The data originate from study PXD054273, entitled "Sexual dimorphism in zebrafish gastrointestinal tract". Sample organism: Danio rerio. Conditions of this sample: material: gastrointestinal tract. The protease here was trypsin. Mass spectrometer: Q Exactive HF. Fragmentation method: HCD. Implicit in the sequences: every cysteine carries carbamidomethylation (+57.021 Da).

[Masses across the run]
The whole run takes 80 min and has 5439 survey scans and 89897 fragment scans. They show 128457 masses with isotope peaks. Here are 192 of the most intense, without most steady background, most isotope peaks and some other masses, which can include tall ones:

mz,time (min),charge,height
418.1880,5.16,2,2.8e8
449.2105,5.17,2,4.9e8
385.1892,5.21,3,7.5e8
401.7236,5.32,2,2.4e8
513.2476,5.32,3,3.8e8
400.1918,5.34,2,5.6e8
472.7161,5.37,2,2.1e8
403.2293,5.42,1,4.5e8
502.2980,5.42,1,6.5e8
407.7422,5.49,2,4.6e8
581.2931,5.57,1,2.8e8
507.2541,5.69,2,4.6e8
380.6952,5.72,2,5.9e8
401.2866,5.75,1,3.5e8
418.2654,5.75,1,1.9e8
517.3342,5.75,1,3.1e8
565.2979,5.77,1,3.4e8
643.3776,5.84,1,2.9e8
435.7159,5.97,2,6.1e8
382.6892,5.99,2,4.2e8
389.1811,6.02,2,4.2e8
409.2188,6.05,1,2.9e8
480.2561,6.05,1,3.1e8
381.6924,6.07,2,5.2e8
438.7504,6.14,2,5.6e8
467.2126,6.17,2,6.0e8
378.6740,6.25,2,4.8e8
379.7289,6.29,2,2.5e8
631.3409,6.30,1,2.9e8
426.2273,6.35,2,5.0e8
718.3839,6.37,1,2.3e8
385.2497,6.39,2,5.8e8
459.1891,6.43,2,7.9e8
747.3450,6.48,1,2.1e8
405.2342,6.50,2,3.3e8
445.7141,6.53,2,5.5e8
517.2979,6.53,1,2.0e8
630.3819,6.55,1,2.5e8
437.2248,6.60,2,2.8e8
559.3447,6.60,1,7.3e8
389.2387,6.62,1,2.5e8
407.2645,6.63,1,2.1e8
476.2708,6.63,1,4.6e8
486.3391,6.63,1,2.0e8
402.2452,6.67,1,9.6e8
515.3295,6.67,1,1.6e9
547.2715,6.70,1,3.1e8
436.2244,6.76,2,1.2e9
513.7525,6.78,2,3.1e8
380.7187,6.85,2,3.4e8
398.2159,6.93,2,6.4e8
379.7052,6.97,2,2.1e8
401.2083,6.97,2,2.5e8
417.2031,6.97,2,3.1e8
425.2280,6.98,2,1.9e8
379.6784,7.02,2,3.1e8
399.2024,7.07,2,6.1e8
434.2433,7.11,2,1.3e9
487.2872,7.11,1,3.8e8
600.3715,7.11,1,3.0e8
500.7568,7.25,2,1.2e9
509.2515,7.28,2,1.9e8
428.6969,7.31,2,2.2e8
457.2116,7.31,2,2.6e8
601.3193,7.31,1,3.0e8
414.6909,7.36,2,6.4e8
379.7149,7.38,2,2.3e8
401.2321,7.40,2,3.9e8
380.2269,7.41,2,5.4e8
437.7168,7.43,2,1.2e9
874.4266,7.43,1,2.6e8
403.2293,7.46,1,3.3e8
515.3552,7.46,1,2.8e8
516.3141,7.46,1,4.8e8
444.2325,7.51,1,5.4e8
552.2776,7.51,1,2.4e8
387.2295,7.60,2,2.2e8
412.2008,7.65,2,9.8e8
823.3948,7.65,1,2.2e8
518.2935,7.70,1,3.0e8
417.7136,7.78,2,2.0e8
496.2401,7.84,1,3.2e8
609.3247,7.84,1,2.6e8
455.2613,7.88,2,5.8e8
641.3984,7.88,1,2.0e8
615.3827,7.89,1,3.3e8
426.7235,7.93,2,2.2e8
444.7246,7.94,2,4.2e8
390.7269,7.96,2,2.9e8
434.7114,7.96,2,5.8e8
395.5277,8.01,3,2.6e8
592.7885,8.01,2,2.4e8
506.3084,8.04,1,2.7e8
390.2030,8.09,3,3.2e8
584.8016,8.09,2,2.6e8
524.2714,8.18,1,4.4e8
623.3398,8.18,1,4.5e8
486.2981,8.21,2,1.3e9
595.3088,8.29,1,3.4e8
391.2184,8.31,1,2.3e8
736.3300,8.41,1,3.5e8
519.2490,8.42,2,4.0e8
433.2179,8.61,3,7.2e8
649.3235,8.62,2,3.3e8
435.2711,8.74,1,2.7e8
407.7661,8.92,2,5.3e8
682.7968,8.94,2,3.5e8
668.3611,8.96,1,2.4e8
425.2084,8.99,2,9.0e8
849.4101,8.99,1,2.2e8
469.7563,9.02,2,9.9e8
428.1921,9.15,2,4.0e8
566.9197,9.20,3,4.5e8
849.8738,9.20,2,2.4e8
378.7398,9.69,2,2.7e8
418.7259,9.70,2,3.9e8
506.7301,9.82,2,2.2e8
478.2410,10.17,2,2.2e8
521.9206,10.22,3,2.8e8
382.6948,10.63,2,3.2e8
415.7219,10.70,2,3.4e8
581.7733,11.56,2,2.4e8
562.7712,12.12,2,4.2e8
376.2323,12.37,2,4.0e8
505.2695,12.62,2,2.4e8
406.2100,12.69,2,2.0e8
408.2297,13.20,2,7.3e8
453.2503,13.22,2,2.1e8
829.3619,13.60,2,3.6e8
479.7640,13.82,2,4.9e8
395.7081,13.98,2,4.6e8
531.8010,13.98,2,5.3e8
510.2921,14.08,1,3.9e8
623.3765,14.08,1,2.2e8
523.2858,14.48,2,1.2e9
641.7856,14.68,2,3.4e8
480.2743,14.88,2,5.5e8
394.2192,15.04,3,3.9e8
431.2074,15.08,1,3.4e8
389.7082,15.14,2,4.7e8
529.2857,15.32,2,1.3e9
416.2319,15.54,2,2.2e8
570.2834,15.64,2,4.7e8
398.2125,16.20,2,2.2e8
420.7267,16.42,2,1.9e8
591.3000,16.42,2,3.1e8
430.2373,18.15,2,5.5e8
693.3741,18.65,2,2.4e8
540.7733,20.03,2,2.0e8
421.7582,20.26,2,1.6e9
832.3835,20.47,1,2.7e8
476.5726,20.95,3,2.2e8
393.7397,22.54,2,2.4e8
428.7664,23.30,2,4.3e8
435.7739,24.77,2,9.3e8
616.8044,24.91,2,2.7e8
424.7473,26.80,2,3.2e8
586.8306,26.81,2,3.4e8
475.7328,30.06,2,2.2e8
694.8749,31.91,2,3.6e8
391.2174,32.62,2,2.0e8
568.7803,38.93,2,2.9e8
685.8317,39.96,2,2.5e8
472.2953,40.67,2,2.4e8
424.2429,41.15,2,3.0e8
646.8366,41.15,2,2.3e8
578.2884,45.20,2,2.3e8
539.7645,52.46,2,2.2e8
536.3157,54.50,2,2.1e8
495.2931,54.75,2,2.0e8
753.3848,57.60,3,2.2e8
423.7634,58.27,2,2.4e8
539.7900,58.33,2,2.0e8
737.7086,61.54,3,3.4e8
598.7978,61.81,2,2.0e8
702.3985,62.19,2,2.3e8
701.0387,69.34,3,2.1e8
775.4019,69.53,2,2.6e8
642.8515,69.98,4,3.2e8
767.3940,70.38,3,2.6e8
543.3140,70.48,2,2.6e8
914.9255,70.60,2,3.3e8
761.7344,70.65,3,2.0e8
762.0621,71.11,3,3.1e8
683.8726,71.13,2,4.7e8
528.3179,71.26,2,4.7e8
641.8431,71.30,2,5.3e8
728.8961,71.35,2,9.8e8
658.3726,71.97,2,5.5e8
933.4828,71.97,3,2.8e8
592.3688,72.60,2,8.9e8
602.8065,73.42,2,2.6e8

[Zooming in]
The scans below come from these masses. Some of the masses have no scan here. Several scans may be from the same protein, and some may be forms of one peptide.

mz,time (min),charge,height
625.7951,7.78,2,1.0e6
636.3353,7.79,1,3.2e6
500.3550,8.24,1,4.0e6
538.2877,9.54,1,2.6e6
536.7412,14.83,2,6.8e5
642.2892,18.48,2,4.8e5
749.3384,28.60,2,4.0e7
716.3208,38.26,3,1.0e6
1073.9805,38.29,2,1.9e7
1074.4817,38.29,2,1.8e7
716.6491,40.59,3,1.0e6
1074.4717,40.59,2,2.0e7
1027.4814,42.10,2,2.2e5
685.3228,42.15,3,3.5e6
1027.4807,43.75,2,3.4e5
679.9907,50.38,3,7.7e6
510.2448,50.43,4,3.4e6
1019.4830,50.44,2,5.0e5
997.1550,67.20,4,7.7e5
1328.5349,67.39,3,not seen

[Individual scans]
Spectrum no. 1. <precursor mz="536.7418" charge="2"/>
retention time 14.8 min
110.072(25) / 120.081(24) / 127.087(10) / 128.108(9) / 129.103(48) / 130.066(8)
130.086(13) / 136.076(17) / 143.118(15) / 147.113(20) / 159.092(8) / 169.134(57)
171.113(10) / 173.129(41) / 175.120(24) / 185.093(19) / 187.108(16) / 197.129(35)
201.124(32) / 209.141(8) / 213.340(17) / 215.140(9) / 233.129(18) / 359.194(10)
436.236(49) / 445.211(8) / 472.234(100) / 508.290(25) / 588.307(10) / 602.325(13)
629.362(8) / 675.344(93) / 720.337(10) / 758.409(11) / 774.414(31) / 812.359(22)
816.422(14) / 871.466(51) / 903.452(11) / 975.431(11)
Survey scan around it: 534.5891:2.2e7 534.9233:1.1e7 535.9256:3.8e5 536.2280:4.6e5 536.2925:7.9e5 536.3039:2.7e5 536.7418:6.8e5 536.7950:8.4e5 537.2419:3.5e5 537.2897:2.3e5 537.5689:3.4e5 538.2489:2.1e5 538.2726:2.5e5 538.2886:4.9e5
Sequence: PYYENCVK
Chance of being right: 0.75
Explained peaks: 129.103 = y1-H2O, 130.086 = y1-NH3, 136.076 = Imm-Y, 147.113 = y1, 233.129 = a2, 812.359 = y6, 975.431 = y7

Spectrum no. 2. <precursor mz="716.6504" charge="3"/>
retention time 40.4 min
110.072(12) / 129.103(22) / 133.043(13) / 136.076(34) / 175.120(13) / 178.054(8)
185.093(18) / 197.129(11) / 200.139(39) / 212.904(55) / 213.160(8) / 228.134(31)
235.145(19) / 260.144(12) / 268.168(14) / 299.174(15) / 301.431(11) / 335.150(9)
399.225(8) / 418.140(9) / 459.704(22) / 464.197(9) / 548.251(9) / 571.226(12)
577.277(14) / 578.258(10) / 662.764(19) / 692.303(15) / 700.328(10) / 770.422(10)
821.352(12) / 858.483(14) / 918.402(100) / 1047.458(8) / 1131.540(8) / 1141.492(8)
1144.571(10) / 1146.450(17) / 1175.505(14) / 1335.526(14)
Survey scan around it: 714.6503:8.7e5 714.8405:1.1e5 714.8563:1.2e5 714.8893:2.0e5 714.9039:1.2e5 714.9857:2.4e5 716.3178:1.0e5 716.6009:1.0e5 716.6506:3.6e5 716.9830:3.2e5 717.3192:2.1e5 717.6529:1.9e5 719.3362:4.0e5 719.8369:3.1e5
Sequence: NIAASGGQ(deam)ICEQPEDIECR
Chance of being right: 0.90
Explained peaks: 133.043 = Imm-C(cam), 175.120 = y1, 200.139 = a2, 228.134 = b2, 299.174 = b3, 335.150 = y2, 418.140 = CEQ internal, 459.704 = y7²⁺, 464.197 = y3, 577.277 = y4, 692.303 = y5, 700.328 = b8, 821.352 = y6, 918.402 = y7, 1175.505 = y9, 1335.526 = y10

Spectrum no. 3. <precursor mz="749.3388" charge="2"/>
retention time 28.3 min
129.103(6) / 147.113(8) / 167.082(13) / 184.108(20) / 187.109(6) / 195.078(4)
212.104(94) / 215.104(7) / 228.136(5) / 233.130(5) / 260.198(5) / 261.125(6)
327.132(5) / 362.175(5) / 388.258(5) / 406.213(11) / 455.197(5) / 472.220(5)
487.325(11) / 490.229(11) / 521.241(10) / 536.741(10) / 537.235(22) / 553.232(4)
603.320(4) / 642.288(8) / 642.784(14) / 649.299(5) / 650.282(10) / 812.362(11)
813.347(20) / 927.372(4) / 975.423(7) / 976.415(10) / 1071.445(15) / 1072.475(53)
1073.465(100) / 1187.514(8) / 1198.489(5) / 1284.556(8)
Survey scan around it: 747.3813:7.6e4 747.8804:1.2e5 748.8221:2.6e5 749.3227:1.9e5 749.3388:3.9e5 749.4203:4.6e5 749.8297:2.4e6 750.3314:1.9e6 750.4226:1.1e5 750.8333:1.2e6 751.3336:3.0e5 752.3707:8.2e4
Sequence: VDPNPYYENCVK
Chance of being right: 0.99
Explained peaks: 129.103 = y1-H2O, 147.113 = y1, 187.109 = a2, 215.104 = b2, 327.132 = DPN internal, 406.213 = y3, 472.220 = PNPY internal, 536.741 = y8²⁺, 553.232 = PYYE internal, 642.288 = y10²⁺, 649.299 = y5, 812.362 = y6, 975.423 = y7, 1072.475 = y8

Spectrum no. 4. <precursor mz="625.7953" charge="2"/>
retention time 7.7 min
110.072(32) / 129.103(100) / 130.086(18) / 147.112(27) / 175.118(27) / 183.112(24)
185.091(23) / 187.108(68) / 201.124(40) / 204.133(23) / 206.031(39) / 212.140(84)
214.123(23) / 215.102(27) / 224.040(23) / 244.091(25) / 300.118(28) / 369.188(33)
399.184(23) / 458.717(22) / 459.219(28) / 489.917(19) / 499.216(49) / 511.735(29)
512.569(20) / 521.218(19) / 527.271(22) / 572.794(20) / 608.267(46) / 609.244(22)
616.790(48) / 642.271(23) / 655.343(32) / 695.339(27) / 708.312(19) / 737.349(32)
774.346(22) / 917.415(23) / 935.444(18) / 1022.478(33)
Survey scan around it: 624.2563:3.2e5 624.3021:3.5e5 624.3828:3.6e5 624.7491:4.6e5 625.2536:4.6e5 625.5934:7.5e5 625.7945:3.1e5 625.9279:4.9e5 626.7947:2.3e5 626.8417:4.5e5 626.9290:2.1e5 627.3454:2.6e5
Sequence: EVTFKDCHSK
Chance of being right: 0.90
Explained peaks: 110.072 = Imm-H, 129.103 = y1-H2O, 130.086 = y1-NH3, 147.112 = y1, 201.124 = a2, 459.219 = b4-H2O, 511.735 = y8²⁺, 616.790 = parent-H2O²⁺, 774.346 = y6, 1022.478 = y8

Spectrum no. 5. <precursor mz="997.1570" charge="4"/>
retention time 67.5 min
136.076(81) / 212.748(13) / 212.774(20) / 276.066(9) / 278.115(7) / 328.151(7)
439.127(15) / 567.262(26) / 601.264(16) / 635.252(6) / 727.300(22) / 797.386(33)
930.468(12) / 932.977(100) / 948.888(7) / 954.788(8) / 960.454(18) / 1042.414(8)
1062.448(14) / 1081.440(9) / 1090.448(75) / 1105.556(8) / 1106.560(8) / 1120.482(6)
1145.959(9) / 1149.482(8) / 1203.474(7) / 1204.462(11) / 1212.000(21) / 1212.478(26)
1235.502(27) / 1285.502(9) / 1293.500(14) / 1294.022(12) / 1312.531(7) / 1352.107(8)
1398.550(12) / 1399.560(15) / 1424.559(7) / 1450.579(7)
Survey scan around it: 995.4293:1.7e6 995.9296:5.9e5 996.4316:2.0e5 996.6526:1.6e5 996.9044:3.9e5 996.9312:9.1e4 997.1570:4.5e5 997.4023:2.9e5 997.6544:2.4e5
Sequence: TPEICPVYCDYYNEPGECTWHYSPCHTPCYK at M+2
Chance of being right: 0.85
Explained peaks: 136.076 = Imm-Y, 276.066 = CD internal, 278.115 = YN internal, 328.151 = b3, 439.127 = YCD internal, 567.262 = y4, 601.264 = b5, 635.252 = PVYCD internal, 727.300 = y17³⁺, 797.386 = b7, 948.888 = y14²⁺, 960.454 = b8, 1062.448 = y8, 1081.440 = y17-H2O²⁺, 1090.448 = y17²⁺, 1120.482 = b9, 1145.959 = y18-H2O²⁺, 1149.482 = y9, 1203.474 = y19-NH3²⁺, 1212.000 = y19²⁺, 1235.502 = b10, 1293.500 = y20²⁺, 1312.531 = y10, 1398.550 = b11, 1399.560 = b11 M+1

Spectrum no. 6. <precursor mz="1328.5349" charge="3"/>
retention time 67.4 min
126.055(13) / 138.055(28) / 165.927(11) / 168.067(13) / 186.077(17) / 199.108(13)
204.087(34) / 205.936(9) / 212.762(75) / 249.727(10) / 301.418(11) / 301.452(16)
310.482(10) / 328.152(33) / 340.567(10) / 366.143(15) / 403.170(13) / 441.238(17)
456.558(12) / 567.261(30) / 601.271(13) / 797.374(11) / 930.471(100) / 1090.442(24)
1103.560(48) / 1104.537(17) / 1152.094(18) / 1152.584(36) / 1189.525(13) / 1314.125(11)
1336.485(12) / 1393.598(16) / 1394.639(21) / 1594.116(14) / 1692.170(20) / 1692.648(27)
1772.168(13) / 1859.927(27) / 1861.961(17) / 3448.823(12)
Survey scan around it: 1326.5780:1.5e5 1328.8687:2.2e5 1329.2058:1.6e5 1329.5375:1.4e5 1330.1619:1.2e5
Sequence: TPEICPVYCDYYNEPGECTWHYSPCHTPCYK
Chance of being right: 0.60
Explained peaks: 199.108 = b2, 328.152 = b3, 441.238 = b4, 567.261 = y4, 601.271 = b5, 1090.442 = y17²⁺, 1594.116 = y24²⁺, 1692.170 = y26²⁺, 1772.168 = y27²⁺

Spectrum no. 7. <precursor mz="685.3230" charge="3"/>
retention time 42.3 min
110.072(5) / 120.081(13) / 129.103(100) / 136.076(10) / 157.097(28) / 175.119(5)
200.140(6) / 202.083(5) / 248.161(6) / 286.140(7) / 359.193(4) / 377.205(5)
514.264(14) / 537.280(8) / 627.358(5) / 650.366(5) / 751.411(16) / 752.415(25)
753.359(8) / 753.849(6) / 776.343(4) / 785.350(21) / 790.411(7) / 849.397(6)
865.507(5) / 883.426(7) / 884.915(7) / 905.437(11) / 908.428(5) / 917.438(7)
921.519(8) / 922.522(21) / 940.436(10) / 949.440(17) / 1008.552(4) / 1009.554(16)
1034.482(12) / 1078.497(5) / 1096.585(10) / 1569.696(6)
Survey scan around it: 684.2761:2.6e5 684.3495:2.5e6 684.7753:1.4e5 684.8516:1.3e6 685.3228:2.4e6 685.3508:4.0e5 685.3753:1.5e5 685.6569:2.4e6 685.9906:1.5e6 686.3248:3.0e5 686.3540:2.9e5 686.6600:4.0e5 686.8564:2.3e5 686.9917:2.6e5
Sequence: GVEAKPGM(ox)SFEDYIHETK
Chance of being right: 0.99
Explained peaks: 110.072 = Imm-H, 120.081 = Imm-F, 129.103 = a2, 136.076 = Imm-Y, 157.097 = b2, 200.140 = AK internal, 248.161 = y2, 286.140 = b3, 359.193 = y3-H2O, 377.205 = y3, 514.264 = y4, 776.343 = y13-H2O²⁺, 785.350 = y13²⁺, 790.411 = y6, 849.397 = y14²⁺, 884.915 = y15²⁺, 905.437 = y7, 917.438 = y16-CH4SO²⁺, 940.436 = y16-H2O²⁺, 949.440 = y16²⁺, 1034.482 = y8, 1569.696 = y13

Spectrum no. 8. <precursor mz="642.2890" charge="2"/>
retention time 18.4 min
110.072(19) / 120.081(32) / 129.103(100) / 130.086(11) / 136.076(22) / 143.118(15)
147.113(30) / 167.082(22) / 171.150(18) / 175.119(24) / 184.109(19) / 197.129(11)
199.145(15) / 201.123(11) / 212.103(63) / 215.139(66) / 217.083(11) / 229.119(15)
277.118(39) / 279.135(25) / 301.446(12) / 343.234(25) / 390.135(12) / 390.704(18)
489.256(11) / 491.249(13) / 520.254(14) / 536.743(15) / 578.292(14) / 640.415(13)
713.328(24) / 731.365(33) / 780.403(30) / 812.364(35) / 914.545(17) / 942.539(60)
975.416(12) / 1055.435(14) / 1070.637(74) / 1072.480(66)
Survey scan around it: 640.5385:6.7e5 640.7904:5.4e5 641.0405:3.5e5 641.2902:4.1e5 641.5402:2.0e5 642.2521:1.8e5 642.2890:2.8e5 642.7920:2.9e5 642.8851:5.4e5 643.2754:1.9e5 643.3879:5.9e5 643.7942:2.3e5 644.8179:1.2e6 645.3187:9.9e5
Relative to scan 3, the neutral mass is about 214.10 Da lighter. Shared peaks include scan 3's y1, y6, y8 and y8²⁺.
Sequence: PNPYYENCVK
Chance of being right: 0.99
Explained peaks: 129.103 = y1-H2O, 130.086 = y1-NH3, 136.076 = Imm-Y, 147.113 = y1, 184.109 = a2, 212.103 = b2, 520.254 = y4, 536.743 = y8²⁺, 812.364 = y6, 1072.480 = y8

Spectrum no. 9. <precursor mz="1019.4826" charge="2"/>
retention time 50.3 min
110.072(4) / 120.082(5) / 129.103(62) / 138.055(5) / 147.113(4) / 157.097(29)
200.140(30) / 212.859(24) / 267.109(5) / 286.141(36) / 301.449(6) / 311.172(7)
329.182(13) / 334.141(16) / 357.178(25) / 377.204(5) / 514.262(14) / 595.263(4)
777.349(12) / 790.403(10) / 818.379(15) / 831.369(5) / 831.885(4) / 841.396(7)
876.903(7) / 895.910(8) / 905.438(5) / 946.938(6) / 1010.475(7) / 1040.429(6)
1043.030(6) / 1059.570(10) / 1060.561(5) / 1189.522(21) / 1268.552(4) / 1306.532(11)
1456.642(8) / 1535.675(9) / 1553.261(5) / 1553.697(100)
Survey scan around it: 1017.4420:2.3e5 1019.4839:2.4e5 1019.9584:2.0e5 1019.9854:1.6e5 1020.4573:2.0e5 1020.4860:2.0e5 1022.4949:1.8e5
Against scan 7, this peptide measures about 16.00 Da lighter. Recurring here: scan 7's b2, b3, y3, y4, y6 and y7. Shifted by that mass, divided by the ion's charge: scan 7's y13 to 1553.697, y13²⁺ to 777.349, y14²⁺ to 841.396, y15²⁺ to 876.903.
Sequence: GVEAKPGMSFEDYIHETK
Chance of being right: 0.99
Explained peaks: 110.072 = Imm-H, 120.082 = Imm-F, 129.103 = a2, 147.113 = y1, 157.097 = b2, 200.140 = AK internal, 267.109 = HE internal, 286.141 = b3, 329.182 = a4, 357.178 = b4, 377.204 = y3, 514.262 = y4, 777.349 = y13²⁺, 790.403 = y6, 841.396 = y14²⁺, 876.903 = y15²⁺, 895.910 = b16²⁺, 905.438 = y7, 1010.475 = parent-H2O²⁺, 1456.642 = y12, 1535.675 = y13-H2O, 1553.697 = y13

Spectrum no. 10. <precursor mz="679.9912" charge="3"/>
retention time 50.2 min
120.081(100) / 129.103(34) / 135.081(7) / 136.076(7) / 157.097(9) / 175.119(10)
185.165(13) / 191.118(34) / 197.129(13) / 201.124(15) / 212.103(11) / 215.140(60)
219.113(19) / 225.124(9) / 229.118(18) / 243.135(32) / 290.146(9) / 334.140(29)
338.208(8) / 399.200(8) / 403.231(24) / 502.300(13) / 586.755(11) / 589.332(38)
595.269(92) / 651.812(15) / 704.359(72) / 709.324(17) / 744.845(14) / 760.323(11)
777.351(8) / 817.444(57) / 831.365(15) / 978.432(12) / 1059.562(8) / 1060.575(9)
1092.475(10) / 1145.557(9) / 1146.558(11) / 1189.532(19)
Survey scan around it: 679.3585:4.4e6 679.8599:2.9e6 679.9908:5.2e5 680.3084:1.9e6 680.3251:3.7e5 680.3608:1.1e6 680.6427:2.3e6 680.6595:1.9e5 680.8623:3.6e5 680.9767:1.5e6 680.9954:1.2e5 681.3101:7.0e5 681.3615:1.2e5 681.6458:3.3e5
Sequence: GVEAKPGMSFEDYIHETK
Chance of being right: 0.60
Explained peaks: 120.081 = Imm-F, 129.103 = a2, 136.076 = Imm-Y, 157.097 = b2, 777.351 = y13²⁺

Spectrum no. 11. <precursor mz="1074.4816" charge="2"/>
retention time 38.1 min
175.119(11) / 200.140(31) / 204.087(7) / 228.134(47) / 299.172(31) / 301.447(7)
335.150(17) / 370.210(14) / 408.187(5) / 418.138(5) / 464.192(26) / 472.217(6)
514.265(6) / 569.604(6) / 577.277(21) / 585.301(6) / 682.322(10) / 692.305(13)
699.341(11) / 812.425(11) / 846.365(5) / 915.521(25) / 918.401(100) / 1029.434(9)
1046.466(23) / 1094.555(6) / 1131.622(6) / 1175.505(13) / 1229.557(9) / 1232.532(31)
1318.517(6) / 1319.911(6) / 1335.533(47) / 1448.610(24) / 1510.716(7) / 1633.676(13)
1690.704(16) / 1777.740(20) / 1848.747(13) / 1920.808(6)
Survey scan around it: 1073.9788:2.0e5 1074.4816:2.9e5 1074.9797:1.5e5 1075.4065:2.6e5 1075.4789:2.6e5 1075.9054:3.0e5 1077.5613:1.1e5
Sequence: NIAASGGQICEQPEDIECR at M+1
Chance of being right: 0.99
Explained peaks: 175.119 = y1, 200.140 = a2, 228.134 = b2, 299.172 = b3, 335.150 = y2, 370.210 = b4, 418.138 = CEQ internal, 464.192 = y3, 514.265 = b6, 577.277 = y4, 682.322 = b8-NH3, 692.305 = y5, 699.341 = b8, 812.425 = b9, 918.401 = y7, 1029.434 = y8-NH3, 1046.466 = y8, 1175.505 = y9, 1229.557 = b12, 1318.517 = y10-NH3, 1335.533 = y10, 1448.610 = y11, 1633.676 = y13, 1690.704 = y14, 1777.740 = y15

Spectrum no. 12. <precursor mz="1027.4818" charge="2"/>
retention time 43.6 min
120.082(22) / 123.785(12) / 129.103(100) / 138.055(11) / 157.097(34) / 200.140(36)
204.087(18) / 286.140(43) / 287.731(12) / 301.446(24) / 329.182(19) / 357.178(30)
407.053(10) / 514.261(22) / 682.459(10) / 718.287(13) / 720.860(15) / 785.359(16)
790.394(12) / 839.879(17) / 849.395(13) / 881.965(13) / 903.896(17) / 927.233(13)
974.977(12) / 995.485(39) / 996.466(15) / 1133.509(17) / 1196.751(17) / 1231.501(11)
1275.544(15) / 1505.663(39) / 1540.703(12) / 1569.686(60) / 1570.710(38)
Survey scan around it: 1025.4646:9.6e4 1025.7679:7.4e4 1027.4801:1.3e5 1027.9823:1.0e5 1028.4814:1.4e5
The same neutral mass as scan 7, in a different charge state. Recurring here: that scan's b2, b3, y4, y13, y13²⁺ and y14²⁺.
Sequence: GVEAKPGM(ox)SFEDYIHETK
Chance of being right: 0.90
Explained peaks: 120.082 = Imm-F, 129.103 = a2, 157.097 = b2, 200.140 = AK internal, 286.140 = b3, 329.182 = a4, 357.178 = b4, 514.261 = y4, 785.359 = y13²⁺, 849.395 = y14²⁺, 903.896 = b16²⁺, 995.485 = parent-CH4SO²⁺, 1540.703 = b14, 1569.686 = y13

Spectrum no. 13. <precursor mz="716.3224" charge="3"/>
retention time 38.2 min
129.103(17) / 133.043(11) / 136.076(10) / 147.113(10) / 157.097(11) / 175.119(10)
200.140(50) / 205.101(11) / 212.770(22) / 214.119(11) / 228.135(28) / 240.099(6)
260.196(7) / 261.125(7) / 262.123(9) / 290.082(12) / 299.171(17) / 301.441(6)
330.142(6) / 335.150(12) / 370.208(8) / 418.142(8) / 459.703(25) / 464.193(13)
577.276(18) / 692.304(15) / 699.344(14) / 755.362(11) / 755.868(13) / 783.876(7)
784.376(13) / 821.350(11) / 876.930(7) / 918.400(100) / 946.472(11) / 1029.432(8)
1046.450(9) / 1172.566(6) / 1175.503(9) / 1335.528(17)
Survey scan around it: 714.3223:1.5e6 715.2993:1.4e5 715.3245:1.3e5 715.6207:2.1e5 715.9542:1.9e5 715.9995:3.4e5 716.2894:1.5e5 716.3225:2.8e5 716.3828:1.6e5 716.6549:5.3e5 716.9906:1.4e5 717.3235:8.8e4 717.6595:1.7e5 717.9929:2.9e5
Relative to scan 2, this peptide measures about 0.98 Da lighter. Shared peaks include scan 2's y3, y4, y5, y6, y7, y7²⁺, y9 and y10. Moved by the same mass: scan 2's b8 to 699.344.
Sequence: NIAASGGQICEQPEDIECR
Chance of being right: 0.99
Explained peaks: 133.043 = Imm-C(cam), 175.119 = y1, 200.140 = a2, 228.135 = b2, 290.082 = CE internal, 299.171 = b3, 330.142 = SGGQ internal, 335.150 = y2, 370.208 = b4, 418.142 = CEQ internal, 459.703 = y7²⁺, 464.193 = y3, 577.276 = y4, 692.304 = y5, 699.344 = b8, 821.350 = y6, 918.400 = y7, 1029.432 = y8-NH3, 1046.450 = y8, 1175.503 = y9, 1335.528 = y10

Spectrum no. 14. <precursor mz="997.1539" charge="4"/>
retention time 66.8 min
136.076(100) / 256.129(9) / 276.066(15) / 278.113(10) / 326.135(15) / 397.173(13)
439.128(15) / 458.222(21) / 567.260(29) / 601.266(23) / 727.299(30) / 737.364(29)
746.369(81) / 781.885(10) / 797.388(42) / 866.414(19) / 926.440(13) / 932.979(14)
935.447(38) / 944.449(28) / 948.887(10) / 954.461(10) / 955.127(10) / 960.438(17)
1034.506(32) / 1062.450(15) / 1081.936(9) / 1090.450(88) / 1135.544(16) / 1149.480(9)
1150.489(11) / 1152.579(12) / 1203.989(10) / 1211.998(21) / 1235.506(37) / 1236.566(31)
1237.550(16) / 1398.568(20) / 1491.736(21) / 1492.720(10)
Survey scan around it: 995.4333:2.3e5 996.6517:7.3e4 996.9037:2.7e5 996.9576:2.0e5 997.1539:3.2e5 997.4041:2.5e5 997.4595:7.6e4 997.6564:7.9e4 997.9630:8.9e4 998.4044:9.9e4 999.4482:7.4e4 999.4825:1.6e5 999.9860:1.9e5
Sequence: TPEICPVYCDYYNEPGECTWHYSPCHTPCYK at M+2
Chance of being right: 0.90
Explained peaks: 136.076 = Imm-Y, 276.066 = CD internal, 278.113 = YN internal, 439.128 = YCD internal, 567.260 = y4, 601.266 = b5, 727.299 = y17³⁺, 797.388 = b7, 948.887 = y14²⁺, 960.438 = b8, 1062.450 = y8, 1081.936 = y17-NH3²⁺, 1090.450 = y17²⁺, 1149.480 = y9, 1150.489 = y9 M+1, 1211.998 = y19²⁺, 1235.506 = b10, 1398.568 = b11

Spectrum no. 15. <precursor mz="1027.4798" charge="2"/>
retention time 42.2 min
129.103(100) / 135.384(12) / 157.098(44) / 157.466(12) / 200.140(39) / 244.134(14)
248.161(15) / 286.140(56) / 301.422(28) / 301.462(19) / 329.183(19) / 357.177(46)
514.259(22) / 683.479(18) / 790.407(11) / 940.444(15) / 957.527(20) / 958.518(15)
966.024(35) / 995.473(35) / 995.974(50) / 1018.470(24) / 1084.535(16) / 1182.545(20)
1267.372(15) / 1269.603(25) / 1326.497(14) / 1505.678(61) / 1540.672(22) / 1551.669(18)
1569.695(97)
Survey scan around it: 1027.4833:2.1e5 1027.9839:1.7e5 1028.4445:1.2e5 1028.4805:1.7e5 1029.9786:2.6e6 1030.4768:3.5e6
The same neutral mass as scan 7, at another charge and at about the same time. Recurring here: scan 7's b2, b3, y2, y4, y6 and y13.
Sequence: GVEAKPGM(ox)SFEDYIHETK
Chance of being right: 0.90
Explained peaks: 129.103 = a2, 157.098 = b2, 200.140 = AK internal, 248.161 = y2, 286.140 = b3, 329.183 = a4, 357.177 = b4, 514.259 = y4, 790.407 = y6, 940.444 = y16-H2O²⁺, 1018.470 = parent-H2O²⁺, 1540.672 = b14, 1551.669 = y13-H2O, 1569.695 = y13

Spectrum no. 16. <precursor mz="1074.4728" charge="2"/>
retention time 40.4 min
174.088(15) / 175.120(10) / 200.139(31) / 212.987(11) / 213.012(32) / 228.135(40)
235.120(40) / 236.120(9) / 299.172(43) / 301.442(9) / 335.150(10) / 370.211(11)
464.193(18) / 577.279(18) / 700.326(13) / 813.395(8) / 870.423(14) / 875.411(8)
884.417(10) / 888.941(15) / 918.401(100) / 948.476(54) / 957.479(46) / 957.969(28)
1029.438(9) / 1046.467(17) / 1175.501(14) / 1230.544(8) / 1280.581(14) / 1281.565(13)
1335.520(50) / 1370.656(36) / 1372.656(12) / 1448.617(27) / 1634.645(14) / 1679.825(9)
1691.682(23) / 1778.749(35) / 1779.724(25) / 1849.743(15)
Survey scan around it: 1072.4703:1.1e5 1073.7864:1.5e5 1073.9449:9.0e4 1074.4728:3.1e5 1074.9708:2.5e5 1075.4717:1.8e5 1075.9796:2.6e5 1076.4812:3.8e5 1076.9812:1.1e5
Same neutral mass as scan 2, in a different charge state and at about the same time. The peaks in common include that scan's b8, y1, y2, y3, y4, y7, y9 and y10.
Sequence: NIAASGGQ(deam)ICEQPEDIECR
Chance of being right: 0.95
Explained peaks: 175.120 = y1, 200.139 = a2, 228.135 = b2, 299.172 = b3, 335.150 = y2, 370.211 = b4, 464.193 = y3, 577.279 = y4, 700.326 = b8, 918.401 = y7, 1029.438 = y8-NH3, 1046.467 = y8, 1175.501 = y9, 1230.544 = b12, 1335.520 = y10, 1448.617 = y11, 1691.682 = y14, 1778.749 = y15

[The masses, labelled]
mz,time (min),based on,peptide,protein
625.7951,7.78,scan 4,EVTFKDCHSK,muc2.1
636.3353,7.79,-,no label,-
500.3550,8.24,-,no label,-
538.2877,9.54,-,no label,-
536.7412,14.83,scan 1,PYYENCVK (uncertain),"muc2.1, if the peptide is right"
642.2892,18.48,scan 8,PNPYYENCVK,muc2.1
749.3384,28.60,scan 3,VDPNPYYENCVK,muc2.1
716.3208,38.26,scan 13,NIAASGGQICEQPEDIECR,muc2.1
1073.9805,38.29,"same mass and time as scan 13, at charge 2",NIAASGGQICEQPEDIECR,muc2.1
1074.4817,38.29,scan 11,NIAASGGQICEQPEDIECR at M+1,muc2.1
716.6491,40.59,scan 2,NIAASGGQ(deam)ICEQPEDIECR,muc2.1
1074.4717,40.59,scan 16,NIAASGGQ(deam)ICEQPEDIECR,muc2.1
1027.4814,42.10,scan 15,GVEAKPGM(ox)SFEDYIHETK,muc2.1
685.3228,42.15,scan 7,GVEAKPGM(ox)SFEDYIHETK,muc2.1
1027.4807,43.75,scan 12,GVEAKPGM(ox)SFEDYIHETK,muc2.1
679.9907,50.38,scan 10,GVEAKPGMSFEDYIHETK (uncertain),"muc2.1, if the peptide is right"
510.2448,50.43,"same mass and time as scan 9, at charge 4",GVEAKPGMSFEDYIHETK,muc2.1
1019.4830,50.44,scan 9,GVEAKPGMSFEDYIHETK,muc2.1
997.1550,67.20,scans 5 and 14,TPEICPVYCDYYNEPGECTWHYSPCHTPCYK at M+2,muc2.1
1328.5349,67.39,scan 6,TPEICPVYCDYYNEPGECTWHYSPCHTPCYK (uncertain),"muc2.1, if the peptide is right"

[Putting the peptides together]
- Scans 2, 3, 4, 5, 7, 8, 9, 11, 12, 13, 14, 15 and 16: 6 peptides of Mucin-5B (muc2.1, A0AC58IXE6). These scans cover residues 1056-1077, 1113-1143 and 1413-1449 of its 3308 residues. Scans 1, 6 and 10 may belong here too.